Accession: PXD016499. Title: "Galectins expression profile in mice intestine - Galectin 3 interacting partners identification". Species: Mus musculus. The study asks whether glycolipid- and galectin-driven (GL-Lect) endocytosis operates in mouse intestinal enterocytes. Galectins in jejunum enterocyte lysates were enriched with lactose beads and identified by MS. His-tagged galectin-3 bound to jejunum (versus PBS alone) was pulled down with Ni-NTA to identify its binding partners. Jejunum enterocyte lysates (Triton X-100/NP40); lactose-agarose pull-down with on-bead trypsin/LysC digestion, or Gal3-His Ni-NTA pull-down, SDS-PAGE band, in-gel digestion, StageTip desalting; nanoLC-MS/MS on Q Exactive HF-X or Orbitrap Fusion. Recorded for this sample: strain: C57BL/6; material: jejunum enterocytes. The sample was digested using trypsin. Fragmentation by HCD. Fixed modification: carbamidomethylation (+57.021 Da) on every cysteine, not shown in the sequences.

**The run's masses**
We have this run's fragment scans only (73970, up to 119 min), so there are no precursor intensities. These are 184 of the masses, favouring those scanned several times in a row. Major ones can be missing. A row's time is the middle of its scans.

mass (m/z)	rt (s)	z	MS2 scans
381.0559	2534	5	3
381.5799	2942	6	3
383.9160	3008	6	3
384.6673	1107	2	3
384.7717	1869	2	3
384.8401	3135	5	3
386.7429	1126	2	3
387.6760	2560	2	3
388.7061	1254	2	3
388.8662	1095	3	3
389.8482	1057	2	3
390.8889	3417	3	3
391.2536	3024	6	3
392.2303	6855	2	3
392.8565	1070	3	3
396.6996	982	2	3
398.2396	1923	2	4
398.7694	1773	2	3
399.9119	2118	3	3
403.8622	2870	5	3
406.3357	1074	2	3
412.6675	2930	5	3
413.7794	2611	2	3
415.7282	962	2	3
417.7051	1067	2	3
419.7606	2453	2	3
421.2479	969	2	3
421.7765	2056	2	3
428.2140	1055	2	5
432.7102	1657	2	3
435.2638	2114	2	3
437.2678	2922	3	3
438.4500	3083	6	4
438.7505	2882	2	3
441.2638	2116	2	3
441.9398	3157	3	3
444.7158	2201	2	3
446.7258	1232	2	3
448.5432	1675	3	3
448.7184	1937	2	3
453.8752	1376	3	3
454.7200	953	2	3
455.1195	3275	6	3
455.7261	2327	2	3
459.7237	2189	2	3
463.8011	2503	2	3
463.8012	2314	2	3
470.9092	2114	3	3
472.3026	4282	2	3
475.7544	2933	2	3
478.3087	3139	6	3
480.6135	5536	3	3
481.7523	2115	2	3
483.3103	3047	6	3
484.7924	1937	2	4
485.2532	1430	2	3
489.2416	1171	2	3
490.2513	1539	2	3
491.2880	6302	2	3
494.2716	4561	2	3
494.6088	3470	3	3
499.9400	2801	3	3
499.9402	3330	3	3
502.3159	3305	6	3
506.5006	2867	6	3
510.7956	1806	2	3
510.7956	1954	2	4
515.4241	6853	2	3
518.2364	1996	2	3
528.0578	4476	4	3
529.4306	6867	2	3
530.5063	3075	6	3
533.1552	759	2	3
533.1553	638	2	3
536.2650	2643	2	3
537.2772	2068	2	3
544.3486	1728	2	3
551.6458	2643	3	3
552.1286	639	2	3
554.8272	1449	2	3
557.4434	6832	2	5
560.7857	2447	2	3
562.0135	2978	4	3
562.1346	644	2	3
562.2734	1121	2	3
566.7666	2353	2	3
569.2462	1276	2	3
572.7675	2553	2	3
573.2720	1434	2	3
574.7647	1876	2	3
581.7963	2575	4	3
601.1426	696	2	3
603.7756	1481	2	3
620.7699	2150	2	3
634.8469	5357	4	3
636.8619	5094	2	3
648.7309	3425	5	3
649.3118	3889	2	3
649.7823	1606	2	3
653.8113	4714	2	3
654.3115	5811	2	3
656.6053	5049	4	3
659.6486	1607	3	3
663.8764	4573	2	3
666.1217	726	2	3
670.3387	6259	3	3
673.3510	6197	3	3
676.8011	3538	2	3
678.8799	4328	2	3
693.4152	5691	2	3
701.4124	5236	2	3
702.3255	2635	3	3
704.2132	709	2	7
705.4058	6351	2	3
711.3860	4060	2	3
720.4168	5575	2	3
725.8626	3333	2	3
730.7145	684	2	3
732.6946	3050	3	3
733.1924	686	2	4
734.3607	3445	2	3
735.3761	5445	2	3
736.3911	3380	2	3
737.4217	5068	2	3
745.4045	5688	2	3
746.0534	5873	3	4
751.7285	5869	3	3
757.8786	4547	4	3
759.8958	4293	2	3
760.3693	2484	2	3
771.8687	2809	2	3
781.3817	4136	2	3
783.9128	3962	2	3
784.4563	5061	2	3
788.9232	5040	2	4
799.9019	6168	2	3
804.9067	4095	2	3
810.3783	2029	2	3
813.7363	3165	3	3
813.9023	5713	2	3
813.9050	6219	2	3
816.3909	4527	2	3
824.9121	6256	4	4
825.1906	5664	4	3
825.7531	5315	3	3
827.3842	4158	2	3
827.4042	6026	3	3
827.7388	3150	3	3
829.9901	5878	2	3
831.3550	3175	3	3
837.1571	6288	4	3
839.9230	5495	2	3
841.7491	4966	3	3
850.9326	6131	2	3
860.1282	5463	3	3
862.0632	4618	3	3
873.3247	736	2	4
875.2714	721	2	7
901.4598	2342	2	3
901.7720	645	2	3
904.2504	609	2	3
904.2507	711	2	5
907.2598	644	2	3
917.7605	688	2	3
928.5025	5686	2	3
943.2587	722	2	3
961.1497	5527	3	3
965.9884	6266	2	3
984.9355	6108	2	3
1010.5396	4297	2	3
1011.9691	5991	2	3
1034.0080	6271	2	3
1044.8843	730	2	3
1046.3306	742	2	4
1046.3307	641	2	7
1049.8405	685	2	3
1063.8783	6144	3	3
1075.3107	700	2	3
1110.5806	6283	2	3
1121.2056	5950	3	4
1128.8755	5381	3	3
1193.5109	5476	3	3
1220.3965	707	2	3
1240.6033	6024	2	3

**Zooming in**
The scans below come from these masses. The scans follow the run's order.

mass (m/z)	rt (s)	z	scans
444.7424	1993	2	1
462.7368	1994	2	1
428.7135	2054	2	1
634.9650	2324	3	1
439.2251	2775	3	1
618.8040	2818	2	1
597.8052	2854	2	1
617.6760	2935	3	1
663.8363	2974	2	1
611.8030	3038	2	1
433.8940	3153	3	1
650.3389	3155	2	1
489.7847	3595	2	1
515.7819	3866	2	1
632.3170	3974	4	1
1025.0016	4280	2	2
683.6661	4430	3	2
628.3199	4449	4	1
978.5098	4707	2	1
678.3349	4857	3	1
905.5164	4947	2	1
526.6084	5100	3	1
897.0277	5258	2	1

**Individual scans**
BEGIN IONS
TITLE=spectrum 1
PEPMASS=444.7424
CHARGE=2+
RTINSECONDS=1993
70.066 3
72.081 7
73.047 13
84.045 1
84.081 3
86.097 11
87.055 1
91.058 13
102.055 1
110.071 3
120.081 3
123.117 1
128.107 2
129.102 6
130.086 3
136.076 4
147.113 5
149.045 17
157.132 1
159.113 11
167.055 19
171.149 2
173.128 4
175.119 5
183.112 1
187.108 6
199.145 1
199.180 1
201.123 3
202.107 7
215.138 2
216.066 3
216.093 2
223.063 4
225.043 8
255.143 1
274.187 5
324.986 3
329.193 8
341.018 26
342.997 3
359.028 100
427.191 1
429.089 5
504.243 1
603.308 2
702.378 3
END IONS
Top hit: SVVVDDVR
P(correct): 90%
Assigned peaks:
159.113: a2
72.081: imm V
187.108: b2
175.119: y1
274.187: y2
702.378: y6
603.308: y5
504.243: y4

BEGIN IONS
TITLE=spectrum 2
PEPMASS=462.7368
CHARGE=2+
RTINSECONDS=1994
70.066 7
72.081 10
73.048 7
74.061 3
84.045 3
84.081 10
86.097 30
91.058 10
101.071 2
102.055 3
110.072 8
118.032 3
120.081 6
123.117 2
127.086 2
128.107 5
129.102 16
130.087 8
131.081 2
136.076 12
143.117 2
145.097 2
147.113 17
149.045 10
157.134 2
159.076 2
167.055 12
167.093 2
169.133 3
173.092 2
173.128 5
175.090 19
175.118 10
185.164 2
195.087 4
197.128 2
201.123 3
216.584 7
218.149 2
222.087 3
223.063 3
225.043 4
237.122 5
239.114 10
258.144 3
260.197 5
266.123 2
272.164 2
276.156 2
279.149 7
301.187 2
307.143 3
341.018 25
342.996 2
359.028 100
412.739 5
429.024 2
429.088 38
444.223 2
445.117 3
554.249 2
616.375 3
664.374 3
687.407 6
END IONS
Top hit: TGLVYDEK
P(correct): 98%
Assigned peaks:
86.097: imm L/I
147.113: y1
129.102: y1-H2O
136.076: imm Y
84.081: imm K-NH3
72.081: imm V
130.087: y1-NH3
74.061: a1
102.055: imm E
84.045: imm E-H2O
258.144: y2-H2O
159.076: b2
131.081: a2
272.164: b3
276.156: y2
554.249: y4

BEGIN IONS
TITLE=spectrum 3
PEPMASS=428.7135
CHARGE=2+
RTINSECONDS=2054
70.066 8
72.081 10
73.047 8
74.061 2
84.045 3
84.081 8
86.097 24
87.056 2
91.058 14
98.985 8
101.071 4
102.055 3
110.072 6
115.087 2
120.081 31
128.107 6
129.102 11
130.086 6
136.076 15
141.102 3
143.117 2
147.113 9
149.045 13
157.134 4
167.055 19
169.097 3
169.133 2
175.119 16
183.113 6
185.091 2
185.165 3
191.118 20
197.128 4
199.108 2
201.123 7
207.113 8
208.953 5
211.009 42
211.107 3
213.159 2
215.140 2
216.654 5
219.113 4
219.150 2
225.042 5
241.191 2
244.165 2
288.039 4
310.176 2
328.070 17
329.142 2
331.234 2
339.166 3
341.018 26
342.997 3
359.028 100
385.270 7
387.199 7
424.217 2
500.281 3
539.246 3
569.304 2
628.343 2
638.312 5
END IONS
Top hit: AFVDNYK
P(correct): 98%
Assigned peaks:
120.081: imm F
191.118: a2
136.076: imm Y
129.102: y1-H2O
72.081: imm V
147.113: y1
84.081: imm K-NH3
130.086: y1-NH3
638.312: y5
219.113: b2
539.246: y4
87.056: imm N
424.217: y3
310.176: y2

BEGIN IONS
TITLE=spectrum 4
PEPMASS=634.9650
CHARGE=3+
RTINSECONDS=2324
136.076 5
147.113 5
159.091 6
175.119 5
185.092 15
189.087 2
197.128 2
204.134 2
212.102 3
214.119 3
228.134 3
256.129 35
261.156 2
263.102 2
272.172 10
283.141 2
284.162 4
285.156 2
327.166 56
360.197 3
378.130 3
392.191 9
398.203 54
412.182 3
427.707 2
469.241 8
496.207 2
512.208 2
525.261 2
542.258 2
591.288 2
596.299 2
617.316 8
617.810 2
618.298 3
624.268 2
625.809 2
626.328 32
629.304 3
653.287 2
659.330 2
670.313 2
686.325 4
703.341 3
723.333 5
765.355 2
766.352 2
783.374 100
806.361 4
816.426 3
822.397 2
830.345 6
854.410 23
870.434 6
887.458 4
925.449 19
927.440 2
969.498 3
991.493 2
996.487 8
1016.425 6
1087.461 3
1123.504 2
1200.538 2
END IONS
Top hit: KYPNAELAWCQEEHK
P(correct): 90%
Assigned peaks:
159.091: imm W
830.345: y6
1016.425: y7
870.434: b8-NH3
136.076: imm Y
147.113: y1
887.458: b8
806.361: y13 2+
703.341: b6
1087.461: y8
816.426: b7
542.258: y4
670.313: y5
653.287: y5-NH3
1200.538: y9

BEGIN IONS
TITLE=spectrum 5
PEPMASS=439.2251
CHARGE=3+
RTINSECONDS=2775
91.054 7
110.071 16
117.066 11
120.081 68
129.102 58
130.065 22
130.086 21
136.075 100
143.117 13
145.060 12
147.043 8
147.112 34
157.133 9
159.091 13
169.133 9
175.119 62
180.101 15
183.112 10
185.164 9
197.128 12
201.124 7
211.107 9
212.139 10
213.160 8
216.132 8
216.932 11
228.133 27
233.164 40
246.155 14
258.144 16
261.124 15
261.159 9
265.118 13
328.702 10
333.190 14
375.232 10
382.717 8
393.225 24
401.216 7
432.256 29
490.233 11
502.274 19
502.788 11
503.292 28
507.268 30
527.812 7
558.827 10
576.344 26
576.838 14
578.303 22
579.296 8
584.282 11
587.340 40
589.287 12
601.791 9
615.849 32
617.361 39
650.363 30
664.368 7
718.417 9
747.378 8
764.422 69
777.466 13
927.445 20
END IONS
Top hit: IM(ox)KYWANFAR
P(correct): 99%
Assigned peaks:
136.075: imm Y
120.081: imm F
175.119: y1
507.268: y4
393.225: y3
578.303: y5
927.445: y7
261.124: b2
246.155: y2
159.091: imm W
197.128: b2-CH4SO
490.233: y4-NH3
601.791: y9 2+

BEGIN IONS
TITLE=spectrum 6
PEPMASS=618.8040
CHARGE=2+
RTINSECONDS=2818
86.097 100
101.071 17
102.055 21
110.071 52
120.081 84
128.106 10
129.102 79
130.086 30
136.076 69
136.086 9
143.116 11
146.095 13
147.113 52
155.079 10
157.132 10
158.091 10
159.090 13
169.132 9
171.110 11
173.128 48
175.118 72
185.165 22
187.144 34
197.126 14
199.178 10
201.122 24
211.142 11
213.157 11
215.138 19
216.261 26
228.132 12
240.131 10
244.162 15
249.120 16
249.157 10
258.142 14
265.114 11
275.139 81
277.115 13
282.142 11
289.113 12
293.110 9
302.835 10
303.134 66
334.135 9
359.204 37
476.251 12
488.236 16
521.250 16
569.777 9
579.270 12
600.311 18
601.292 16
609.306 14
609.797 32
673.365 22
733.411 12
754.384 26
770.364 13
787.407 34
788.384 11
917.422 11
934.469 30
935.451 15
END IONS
Top hit: (+26)-EFFNGKEPSR
P(correct): 70%
Other candidates: something unlisted, probability 30%
Assigned peaks:
120.081: imm F
275.139: a2
175.118: y1
303.134: b2
359.204: y3
787.407: y7
609.797: p-H2O 2+
934.469: y8
673.365: y6
102.055: imm E
488.236: b8 2+
158.091: y1-NH3

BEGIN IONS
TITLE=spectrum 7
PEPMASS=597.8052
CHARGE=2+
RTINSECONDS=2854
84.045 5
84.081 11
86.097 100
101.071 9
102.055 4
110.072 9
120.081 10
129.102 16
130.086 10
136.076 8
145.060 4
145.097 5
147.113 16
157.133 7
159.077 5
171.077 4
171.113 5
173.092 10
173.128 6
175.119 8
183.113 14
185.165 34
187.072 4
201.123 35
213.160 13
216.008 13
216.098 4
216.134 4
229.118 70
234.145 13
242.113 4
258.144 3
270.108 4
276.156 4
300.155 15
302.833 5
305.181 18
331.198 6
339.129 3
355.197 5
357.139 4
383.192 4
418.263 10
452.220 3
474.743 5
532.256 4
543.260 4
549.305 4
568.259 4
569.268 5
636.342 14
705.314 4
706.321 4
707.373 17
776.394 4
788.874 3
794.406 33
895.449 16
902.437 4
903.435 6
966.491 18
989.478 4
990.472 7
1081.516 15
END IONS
Top hit: IDATSASMLASK
P(correct): 99%
Assigned peaks:
86.097: imm L/I
229.118: b2
201.123: a2
794.406: y8
966.491: y10
305.181: y3
707.373: y7
895.449: y9
147.113: y1
129.102: y1-H2O
1081.516: y11
300.155: b3
636.342: y6
234.145: y2
84.081: imm K-NH3
418.263: y4
173.092: internal AT
130.086: y1-NH3
474.743: y10-H2O 2+
159.077: internal SA
145.097: internal AT-CO
549.305: y5
776.394: y8-H2O
216.134: y2-H2O
383.192: b4-H2O
532.256: y11-H2O 2+
187.072: internal DA

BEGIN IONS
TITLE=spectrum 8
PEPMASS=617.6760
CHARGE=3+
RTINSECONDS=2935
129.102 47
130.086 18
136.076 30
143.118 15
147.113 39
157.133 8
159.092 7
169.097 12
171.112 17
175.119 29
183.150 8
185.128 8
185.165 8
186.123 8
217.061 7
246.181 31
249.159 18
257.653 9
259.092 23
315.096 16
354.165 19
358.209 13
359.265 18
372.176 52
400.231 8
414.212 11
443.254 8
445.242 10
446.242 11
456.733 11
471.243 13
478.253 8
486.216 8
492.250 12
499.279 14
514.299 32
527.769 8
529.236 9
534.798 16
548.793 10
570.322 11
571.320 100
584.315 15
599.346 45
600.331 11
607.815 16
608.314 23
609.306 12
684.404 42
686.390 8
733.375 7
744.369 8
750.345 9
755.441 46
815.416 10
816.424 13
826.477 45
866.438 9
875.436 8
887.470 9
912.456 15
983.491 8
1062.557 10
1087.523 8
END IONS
Top hit: YIHDKSPAIAALGPIER
P(correct): 99%
Assigned peaks:
571.320: y5
755.441: y7
826.477: y8
684.404: y6
514.299: y4
136.076: imm Y
175.119: y1
249.159: a2
912.456: b8
584.315: b11 2+
456.733: b8 2+
414.212: b3
548.793: b10 2+
257.653: y4 2+
529.236: b4
744.369: b6

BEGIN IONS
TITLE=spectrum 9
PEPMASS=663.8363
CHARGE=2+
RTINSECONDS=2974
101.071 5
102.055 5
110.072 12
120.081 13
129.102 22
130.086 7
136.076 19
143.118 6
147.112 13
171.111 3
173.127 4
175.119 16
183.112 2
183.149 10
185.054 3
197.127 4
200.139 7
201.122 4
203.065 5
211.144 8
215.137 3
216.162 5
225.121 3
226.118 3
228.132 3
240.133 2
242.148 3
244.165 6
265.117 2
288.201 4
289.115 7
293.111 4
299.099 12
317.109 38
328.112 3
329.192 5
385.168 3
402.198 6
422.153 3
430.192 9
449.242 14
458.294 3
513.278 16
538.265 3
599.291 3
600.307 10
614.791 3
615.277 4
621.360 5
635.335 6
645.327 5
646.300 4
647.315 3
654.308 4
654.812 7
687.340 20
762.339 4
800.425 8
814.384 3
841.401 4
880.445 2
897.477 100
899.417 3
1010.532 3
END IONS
Top hit: DSNLPLSSPSPGR
P(correct): 99%
Assigned peaks:
897.477: y9
317.109: b3
687.340: y7
513.278: y5
175.119: y1
449.242: y9 2+
299.099: b3-H2O
600.307: y6
183.149: internal LP-CO
430.192: b4
800.425: y8
211.144: internal LP
200.139: internal NL-CO
289.115: a3
402.198: a4
329.192: y3
203.065: b2
201.122: internal LS
173.127: internal LS-CO
228.132: internal NL
185.054: b2-H2O
814.384: b8
880.445: y9-NH3
183.112: internal LS-H2O

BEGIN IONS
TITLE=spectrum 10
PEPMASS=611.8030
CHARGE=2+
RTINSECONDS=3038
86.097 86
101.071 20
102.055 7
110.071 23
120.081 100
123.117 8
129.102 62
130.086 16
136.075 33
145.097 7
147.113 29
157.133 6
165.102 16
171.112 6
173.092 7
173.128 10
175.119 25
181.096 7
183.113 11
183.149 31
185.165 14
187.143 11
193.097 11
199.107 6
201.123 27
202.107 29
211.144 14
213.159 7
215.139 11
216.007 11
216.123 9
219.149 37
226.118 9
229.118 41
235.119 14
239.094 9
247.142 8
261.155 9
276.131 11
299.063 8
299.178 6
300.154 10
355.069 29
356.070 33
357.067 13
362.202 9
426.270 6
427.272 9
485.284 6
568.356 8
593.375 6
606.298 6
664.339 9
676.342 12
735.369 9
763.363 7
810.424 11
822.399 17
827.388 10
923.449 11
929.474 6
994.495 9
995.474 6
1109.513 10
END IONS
Top hit: IDATSAS(fo)MLASK
P(correct): 45%
Other candidates: IDATSASMLAS(fo)K, probability 45%; something unlisted, probability 10%
The doubt is over which residue is modified.
Assigned peaks (best match):
86.097: imm L/I
129.102: y1-H2O
229.118: b2
147.113: y1
201.123: a2
822.399: y8
130.086: y1-NH3
923.449: y9
1109.513: y11
300.154: b3
735.369: y7
664.339: y6

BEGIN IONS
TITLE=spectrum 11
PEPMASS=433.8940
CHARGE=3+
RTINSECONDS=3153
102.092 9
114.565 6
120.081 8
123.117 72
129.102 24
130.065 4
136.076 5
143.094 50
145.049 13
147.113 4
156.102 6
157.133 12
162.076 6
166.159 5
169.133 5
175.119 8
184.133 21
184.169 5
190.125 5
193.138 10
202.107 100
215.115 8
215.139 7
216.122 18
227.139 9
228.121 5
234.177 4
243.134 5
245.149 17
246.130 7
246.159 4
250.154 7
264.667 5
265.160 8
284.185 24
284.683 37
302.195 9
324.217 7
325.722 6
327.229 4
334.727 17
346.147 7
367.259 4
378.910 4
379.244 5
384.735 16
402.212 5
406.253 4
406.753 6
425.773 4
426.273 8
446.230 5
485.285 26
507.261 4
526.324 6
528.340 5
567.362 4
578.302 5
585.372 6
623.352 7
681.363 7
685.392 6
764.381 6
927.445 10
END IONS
Compared with scan 5, this peptide measures about 15.99 Da lighter. Recurring here: that scan's y1, y2, y4, y5 and y7.
Top hit: IMKYWANFAR
P(correct): 90%
Assigned peaks:
927.445: y7
120.081: imm F
175.119: y1
764.381: y6
136.076: imm Y
578.302: y5
246.159: y2
507.261: y4

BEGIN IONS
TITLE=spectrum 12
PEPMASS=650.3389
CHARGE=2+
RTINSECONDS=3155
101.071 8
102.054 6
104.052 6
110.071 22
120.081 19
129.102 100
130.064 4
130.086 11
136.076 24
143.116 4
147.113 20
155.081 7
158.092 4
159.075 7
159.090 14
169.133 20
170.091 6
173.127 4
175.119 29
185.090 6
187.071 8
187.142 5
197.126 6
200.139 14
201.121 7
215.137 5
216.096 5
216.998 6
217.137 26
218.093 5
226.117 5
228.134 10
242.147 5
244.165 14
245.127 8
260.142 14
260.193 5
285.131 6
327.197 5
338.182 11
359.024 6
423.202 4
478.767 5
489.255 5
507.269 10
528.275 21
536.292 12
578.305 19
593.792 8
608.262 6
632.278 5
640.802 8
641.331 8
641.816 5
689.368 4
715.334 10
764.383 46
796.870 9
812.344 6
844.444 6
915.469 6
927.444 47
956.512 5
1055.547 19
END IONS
Same neutral mass as scan 11, at another charge and at about the same time. The peaks in common include that scan's y1, y4, y5, y6 and y7.
Top hit: IMKYWANFAR
P(correct): 99%
Assigned peaks:
927.444: y7
764.383: y6
175.119: y1
217.137: a2
136.076: imm Y
528.275: y8 2+
578.305: y5
1055.547: y8
120.081: imm F
260.142: internal MK
159.090: imm W
536.292: b4
507.269: y4
593.792: y9 2+
641.331: p-H2O 2+
104.052: imm M
641.816: p-NH3 2+
489.255: y4-H2O
158.092: y1-NH3

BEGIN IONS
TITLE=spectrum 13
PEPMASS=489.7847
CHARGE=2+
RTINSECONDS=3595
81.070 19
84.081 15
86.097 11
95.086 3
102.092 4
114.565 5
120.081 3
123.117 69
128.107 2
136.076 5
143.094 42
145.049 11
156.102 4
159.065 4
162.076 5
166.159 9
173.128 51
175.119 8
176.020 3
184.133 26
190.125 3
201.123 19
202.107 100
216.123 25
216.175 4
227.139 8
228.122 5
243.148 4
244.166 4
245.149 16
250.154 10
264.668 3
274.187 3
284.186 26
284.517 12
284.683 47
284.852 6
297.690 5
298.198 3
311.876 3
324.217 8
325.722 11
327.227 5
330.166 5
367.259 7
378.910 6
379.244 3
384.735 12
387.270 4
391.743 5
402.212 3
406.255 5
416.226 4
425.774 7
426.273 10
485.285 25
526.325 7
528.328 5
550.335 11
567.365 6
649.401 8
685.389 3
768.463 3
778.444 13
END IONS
Top hit: SLEVYLVR
P(correct): 99%
Assigned peaks:
173.128: a2
201.123: b2
778.444: y6
550.335: y4
86.097: imm L/I
649.401: y5
175.119: y1
330.166: b3
136.076: imm Y
387.270: y3
274.187: y2

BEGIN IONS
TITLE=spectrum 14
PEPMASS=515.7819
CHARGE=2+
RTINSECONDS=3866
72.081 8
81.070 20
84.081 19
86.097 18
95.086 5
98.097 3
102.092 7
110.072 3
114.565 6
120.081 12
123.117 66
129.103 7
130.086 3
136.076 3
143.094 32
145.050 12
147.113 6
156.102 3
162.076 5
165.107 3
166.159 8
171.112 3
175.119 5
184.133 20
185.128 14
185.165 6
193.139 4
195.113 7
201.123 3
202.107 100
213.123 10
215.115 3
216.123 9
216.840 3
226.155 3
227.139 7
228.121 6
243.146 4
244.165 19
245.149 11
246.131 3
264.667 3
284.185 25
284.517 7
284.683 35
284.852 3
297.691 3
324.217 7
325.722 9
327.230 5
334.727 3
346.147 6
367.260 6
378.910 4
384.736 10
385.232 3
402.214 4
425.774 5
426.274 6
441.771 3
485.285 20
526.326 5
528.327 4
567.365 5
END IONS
Top hit: (+26)-VSFAGDAIPK
P(correct): 40%
Other candidates: something unlisted, probability 60%
Assigned peaks:
244.165: y2
84.081: imm K-NH3
86.097: imm L/I
185.128: a2
120.081: imm F
213.123: b2
72.081: imm V
227.139: y2-NH3
195.113: b2-H2O
129.103: y1-H2O
147.113: y1
226.155: y2-H2O
130.086: y1-NH3
98.097: a1

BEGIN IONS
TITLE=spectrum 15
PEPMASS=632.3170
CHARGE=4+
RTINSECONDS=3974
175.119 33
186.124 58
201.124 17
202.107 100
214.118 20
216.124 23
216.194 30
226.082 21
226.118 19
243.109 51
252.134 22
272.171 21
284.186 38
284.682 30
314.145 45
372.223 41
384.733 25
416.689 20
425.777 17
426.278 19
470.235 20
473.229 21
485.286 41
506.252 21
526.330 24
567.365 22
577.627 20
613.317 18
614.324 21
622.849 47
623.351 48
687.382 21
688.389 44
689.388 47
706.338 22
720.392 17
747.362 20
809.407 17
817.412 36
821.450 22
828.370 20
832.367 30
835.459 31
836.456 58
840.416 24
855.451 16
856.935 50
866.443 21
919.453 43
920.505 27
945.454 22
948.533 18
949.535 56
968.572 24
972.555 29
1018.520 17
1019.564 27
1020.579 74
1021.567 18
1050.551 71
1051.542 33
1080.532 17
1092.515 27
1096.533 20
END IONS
Top hit: GHHTDVANIFPATFVTAEM(ox)VPQK
P(correct): 90%
Assigned peaks:
919.453: y8
372.223: y3
832.367: b8
1092.515: b10
945.454: b9
473.229: b9 2+
416.689: b8 2+
747.362: y6
1018.520: y9
855.451: y8-CH4SO

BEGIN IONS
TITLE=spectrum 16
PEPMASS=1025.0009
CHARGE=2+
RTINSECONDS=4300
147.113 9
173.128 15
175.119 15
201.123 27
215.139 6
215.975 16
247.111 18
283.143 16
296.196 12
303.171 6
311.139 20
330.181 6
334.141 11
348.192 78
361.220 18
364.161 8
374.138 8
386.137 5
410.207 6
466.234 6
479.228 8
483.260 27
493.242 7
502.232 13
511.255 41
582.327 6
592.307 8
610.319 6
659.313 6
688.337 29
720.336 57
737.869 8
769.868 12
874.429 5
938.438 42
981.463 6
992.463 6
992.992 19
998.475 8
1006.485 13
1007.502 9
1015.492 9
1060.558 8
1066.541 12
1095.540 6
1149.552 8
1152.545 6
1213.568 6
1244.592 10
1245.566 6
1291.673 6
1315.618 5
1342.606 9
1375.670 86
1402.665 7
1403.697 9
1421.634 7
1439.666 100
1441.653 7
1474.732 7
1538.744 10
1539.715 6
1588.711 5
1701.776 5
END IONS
Top hit: SIFYVPEM(ox)KPSMFDVSR
P(correct): 90%
Assigned peaks:
1439.666: y12
1375.670: y12-CH4SO
348.192: b3
720.336: y12 2+
938.438: y8
511.255: b4
688.337: y12-CH4SO 2+
483.260: a4
201.123: b2
311.139: internal FY
992.992: p-CH4SO 2+
361.220: y3
283.143: internal FY-CO
175.119: y1
173.128: a2
502.232: internal PEM(ox)K
769.868: y13 2+
1066.541: y9
1538.744: y13
1342.606: y11
592.307: b5-H2O
737.869: y13-CH4SO 2+
374.138: internal PEM(ox)
493.242: b4-H2O
1421.634: y12-H2O
1474.732: y13-CH4SO
410.207: internal FYV
582.327: a5
981.463: y16 2+
330.181: b3-H2O
610.319: b5
1213.568: y10
1701.776: y14

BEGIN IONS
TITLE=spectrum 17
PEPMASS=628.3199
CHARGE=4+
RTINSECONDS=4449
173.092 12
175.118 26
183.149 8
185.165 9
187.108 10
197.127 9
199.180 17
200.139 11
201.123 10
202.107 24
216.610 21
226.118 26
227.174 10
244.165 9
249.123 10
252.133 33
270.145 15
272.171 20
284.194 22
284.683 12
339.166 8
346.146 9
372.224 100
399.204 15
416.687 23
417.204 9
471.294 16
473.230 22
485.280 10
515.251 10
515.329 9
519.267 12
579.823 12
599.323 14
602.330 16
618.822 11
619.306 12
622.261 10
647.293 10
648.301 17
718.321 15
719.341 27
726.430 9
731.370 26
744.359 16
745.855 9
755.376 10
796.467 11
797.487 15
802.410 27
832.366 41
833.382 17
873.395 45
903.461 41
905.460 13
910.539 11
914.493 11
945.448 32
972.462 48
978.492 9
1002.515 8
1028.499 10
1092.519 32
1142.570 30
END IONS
Compared with scan 15, the neutral mass is about 15.99 Da lighter. The peaks in common include that scan's b8, b8 2+, b9, b9 2+, b10 and y3. Shifted by that mass: scan 15's y6 to 731.370, y8 to 903.461, y9 to 1002.515.
Top hit: GHHTDVANIFPATFVTAEMVPQK
P(correct): 99%
Assigned peaks:
372.224: y3
903.461: y8
832.366: b8
252.133: internal PAT-H2O
1092.519: b10
945.448: b9
802.410: y7
731.370: y6
416.687: b8 2+
473.230: b9 2+
602.330: y5
471.294: y4
718.321: b7
270.145: internal PAT
647.293: b6
745.855: b14-H2O 2+
1002.515: y9

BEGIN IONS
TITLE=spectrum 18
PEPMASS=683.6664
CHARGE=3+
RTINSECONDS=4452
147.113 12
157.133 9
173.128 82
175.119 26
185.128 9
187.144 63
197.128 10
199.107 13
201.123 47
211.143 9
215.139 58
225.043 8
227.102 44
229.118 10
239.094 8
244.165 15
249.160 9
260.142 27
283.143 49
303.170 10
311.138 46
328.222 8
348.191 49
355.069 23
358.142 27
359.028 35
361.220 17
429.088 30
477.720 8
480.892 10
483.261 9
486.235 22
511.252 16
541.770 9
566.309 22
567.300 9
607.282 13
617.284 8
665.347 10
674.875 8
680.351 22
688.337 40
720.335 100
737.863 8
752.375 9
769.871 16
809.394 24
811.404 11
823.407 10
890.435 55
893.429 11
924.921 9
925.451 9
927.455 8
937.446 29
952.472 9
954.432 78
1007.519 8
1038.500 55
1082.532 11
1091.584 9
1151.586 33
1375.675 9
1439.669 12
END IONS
The same neutral mass as scan 16, at another charge, but 3 min later. A modification may sit on another residue here, which would move the fragments between the two sites. The peaks in common include scan 16's b2, b3, b4, y1, y3, y12, y12 2+ and y13 2+.
Top hit: SIFYVPEMKPSM(ox)FDVSR
P(correct): 99%
Assigned peaks:
720.335: y12 2+
173.128: a2
954.432: y8
890.435: y8-CH4SO
348.191: b3
201.123: b2
688.337: y12-CH4SO 2+
358.142: internal PEM
175.119: y1
486.235: internal PEMK
361.220: y3
769.871: y13 2+
511.252: b4
607.282: y10 2+
1439.669: y12
1082.532: y9
483.261: a4
541.770: y9 2+
477.720: y8 2+
Likely co-fragmented peptide: TLLTQENPFFR (2+), giving b2 215.139, b3 328.222, y4 566.309, y5 680.351, y6 809.394, y7 937.446, y8 1038.500, y9 1151.586

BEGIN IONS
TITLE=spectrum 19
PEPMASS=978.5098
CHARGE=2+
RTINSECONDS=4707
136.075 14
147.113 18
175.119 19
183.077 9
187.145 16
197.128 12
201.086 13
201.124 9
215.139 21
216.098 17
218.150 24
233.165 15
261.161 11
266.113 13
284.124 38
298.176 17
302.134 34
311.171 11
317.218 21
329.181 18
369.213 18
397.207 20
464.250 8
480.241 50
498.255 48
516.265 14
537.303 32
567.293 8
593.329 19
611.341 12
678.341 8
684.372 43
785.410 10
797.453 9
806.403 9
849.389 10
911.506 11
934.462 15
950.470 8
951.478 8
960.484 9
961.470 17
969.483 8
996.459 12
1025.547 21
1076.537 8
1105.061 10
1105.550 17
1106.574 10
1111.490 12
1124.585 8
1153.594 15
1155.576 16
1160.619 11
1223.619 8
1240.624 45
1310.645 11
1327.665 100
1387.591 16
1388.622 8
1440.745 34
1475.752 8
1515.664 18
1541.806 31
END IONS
Top hit: EATLTISSQNNIFGYVAK
P(correct): 99%
Assigned peaks:
1327.665: y12
498.255: b5-H2O
1240.624: y11
684.372: y6
284.124: b3-H2O
302.134: b3
1440.745: y13
537.303: y5
1541.806: y14
218.150: y2
317.218: y3
1025.547: y9
215.139: internal TL
397.207: b4-H2O
147.113: y1
216.098: internal SQ
187.145: internal TL-CO
233.165: internal IF-CO
1153.594: y10
516.265: b5
136.075: imm Y
201.086: b2
611.341: b6-H2O
197.128: internal TL-H2O
911.506: y8
1310.645: y12-NH3
261.161: internal IF
785.410: b8-H2O
797.453: y7
183.077: b2-H2O
201.124: y2-NH3
1223.619: y11-NH3

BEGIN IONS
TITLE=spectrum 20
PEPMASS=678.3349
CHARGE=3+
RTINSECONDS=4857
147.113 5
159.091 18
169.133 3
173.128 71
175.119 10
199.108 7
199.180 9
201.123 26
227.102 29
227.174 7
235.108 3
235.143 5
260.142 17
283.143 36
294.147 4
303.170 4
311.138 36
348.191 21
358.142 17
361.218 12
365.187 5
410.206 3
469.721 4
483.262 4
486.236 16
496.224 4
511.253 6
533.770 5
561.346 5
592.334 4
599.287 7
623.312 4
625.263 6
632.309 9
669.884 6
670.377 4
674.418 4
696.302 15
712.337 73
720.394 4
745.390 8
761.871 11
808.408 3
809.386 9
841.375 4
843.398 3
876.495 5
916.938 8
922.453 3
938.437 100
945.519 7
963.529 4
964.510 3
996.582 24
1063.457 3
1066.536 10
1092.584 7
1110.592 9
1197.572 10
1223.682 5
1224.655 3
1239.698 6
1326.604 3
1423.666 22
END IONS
Against scan 18, this peptide measures about 15.99 Da lighter. Recurring here: scan 18's b2, b3, b4, y1 and y3. Shifted by that mass, divided by the ion's charge: that scan's y8 to 938.437, y8 2+ to 469.721, y9 to 1066.536, y9 2+ to 533.770, y10 2+ to 599.287.
Top hit: SIFYVPEMKPSMFDVSR
P(correct): 99%
Assigned peaks:
938.437: y8
712.337: y12 2+
173.128: a2
283.143: internal FY-CO
311.138: internal FY
227.102: internal PE
201.123: b2
1423.666: y12
348.191: b3
260.142: internal MK
358.142: internal PEM
486.236: internal PEMK
361.218: y3
761.871: y13 2+
1197.572: y10
1066.536: y9
175.119: y1
916.938: y15 2+
199.108: internal PE-CO
599.287: y10 2+
511.253: b4
533.770: y9 2+
483.262: a4
469.721: y8 2+
623.312: y5
1326.604: y11
843.398: y14 2+
410.206: internal FYV
Likely co-fragmented peptide: LLVEHQGVSFLLAEMAM(ox)K (3+), giving y1 147.113, b2 227.174, y2 294.147, y3 365.187, y4 496.224, y5 625.263, y6 696.302, y7 809.386, b8 876.495, b9 963.529, b10 1110.592, b11 1223.682

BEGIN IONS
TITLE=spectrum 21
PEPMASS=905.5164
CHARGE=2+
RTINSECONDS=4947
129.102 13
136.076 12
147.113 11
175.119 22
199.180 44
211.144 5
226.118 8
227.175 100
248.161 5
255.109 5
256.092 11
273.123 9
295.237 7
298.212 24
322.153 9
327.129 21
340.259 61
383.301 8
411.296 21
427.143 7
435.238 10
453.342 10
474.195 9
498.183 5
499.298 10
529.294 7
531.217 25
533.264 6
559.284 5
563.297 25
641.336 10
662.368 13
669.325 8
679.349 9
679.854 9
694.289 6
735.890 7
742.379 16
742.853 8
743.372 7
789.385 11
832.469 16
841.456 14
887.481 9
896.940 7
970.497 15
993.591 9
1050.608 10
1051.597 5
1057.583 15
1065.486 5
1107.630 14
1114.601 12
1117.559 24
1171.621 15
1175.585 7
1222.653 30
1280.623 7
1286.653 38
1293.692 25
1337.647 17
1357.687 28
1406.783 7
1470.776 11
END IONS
Top hit: LIILAN(deam)GGPQGLVQIM(ox)R
P(correct): 99%
Assigned peaks:
227.175: b2
340.259: b3
199.180: a2
1286.653: y12
1222.653: y12-CH4SO
1357.687: y13
1293.692: y13-CH4SO
563.297: y4
298.212: internal ILA
175.119: y1
411.296: internal IILA
327.129: internal N(deam)GGP
832.469: y7
1171.621: y11
1057.583: y9
1107.630: y11-CH4SO
662.368: y5
1114.601: y10
1470.776: y14
435.238: y3
1050.608: y10-CH4SO
499.298: y4-CH4SO
453.342: b4
679.854: y13 2+ M+1
679.349: y13 2+
322.153: y2
226.118: internal PQ
529.294: y9 2+
735.890: y14 2+

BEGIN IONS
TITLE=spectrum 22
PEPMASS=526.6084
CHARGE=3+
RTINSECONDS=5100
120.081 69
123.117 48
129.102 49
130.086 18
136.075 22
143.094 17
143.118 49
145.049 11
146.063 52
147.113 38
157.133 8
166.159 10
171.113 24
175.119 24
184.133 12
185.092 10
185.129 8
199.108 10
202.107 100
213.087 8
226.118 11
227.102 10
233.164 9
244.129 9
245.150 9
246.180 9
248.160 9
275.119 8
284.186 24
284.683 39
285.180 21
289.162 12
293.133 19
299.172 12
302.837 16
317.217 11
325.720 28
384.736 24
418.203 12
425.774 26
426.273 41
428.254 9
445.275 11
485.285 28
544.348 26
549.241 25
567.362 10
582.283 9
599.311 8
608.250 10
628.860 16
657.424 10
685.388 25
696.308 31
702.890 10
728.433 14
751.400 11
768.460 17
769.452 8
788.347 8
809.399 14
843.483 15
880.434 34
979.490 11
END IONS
Top hit: GLASGNVVALFMENR
P(correct): 99%
Assigned peaks:
120.081: imm F
143.118: a2
880.434: y7
696.308: y5
549.241: y4
171.113: b2
175.119: y1
809.399: y6
289.162: y2
418.203: y3
751.400: b9-H2O
979.490: y8
582.283: b7-NH3
599.311: b7

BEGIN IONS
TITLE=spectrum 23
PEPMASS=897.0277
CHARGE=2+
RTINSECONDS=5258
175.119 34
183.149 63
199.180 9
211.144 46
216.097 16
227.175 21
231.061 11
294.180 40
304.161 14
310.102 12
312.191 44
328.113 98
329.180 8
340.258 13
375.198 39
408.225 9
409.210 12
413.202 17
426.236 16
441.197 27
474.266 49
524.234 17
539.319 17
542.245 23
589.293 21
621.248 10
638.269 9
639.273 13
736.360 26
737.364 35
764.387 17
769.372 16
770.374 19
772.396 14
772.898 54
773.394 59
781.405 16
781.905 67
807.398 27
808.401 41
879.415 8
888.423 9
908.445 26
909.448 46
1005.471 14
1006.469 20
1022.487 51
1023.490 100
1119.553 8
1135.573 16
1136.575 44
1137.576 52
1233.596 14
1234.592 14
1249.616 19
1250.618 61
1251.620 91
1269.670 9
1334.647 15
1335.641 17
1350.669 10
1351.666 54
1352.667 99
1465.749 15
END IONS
Against scan 21, the neutral mass is about 16.98 Da lighter. Recurring here: that scan's b2, b3 and y1. Moved by the same mass: that scan's y12 to 1269.670.
Top hit: LIILANGGPQGLVQIMR
P(correct): 90%
Assigned peaks:
175.119: y1
227.175: b2
340.258: b3
199.180: a2
1269.670: y12
Likely co-fragmented peptide: DDPLTNLNTAFDVAER (2+), giving b2 231.061, y2 304.161, b3 328.113, y3 375.198, b4 441.197, y4 474.266, b5 542.245, y5 589.293, y6 736.360, b7 769.372, y7 807.398, y8 908.445, y9 1022.487, y10 1135.573, y11 1249.616, y12 1350.669

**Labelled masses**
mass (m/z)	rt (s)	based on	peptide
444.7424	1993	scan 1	SVVVDDVR
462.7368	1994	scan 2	TGLVYDEK
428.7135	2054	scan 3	AFVDNYK
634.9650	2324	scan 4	KYPNAELAWCQEEHK
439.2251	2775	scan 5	IM(ox)KYWANFAR
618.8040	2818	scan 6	(+26)-EFFNGKEPSR (uncertain)
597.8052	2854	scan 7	IDATSASMLASK
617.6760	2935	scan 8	YIHDKSPAIAALGPIER
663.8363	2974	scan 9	DSNLPLSSPSPGR
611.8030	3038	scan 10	IDATSAS(fo)MLASK (site uncertain)
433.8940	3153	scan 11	IMKYWANFAR
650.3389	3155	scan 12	IMKYWANFAR
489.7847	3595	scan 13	SLEVYLVR
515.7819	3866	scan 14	(+26)-VSFAGDAIPK (only a guess)
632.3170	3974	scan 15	GHHTDVANIFPATFVTAEM(ox)VPQK
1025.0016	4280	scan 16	SIFYVPEM(ox)KPSMFDVSR
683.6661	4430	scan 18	SIFYVPEMKPSM(ox)FDVSR
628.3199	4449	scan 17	GHHTDVANIFPATFVTAEMVPQK
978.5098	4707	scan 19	EATLTISSQNNIFGYVAK
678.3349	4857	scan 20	SIFYVPEMKPSMFDVSR
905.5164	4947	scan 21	LIILAN(deam)GGPQGLVQIM(ox)R
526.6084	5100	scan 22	GLASGNVVALFMENR
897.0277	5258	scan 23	LIILANGGPQGLVQIMR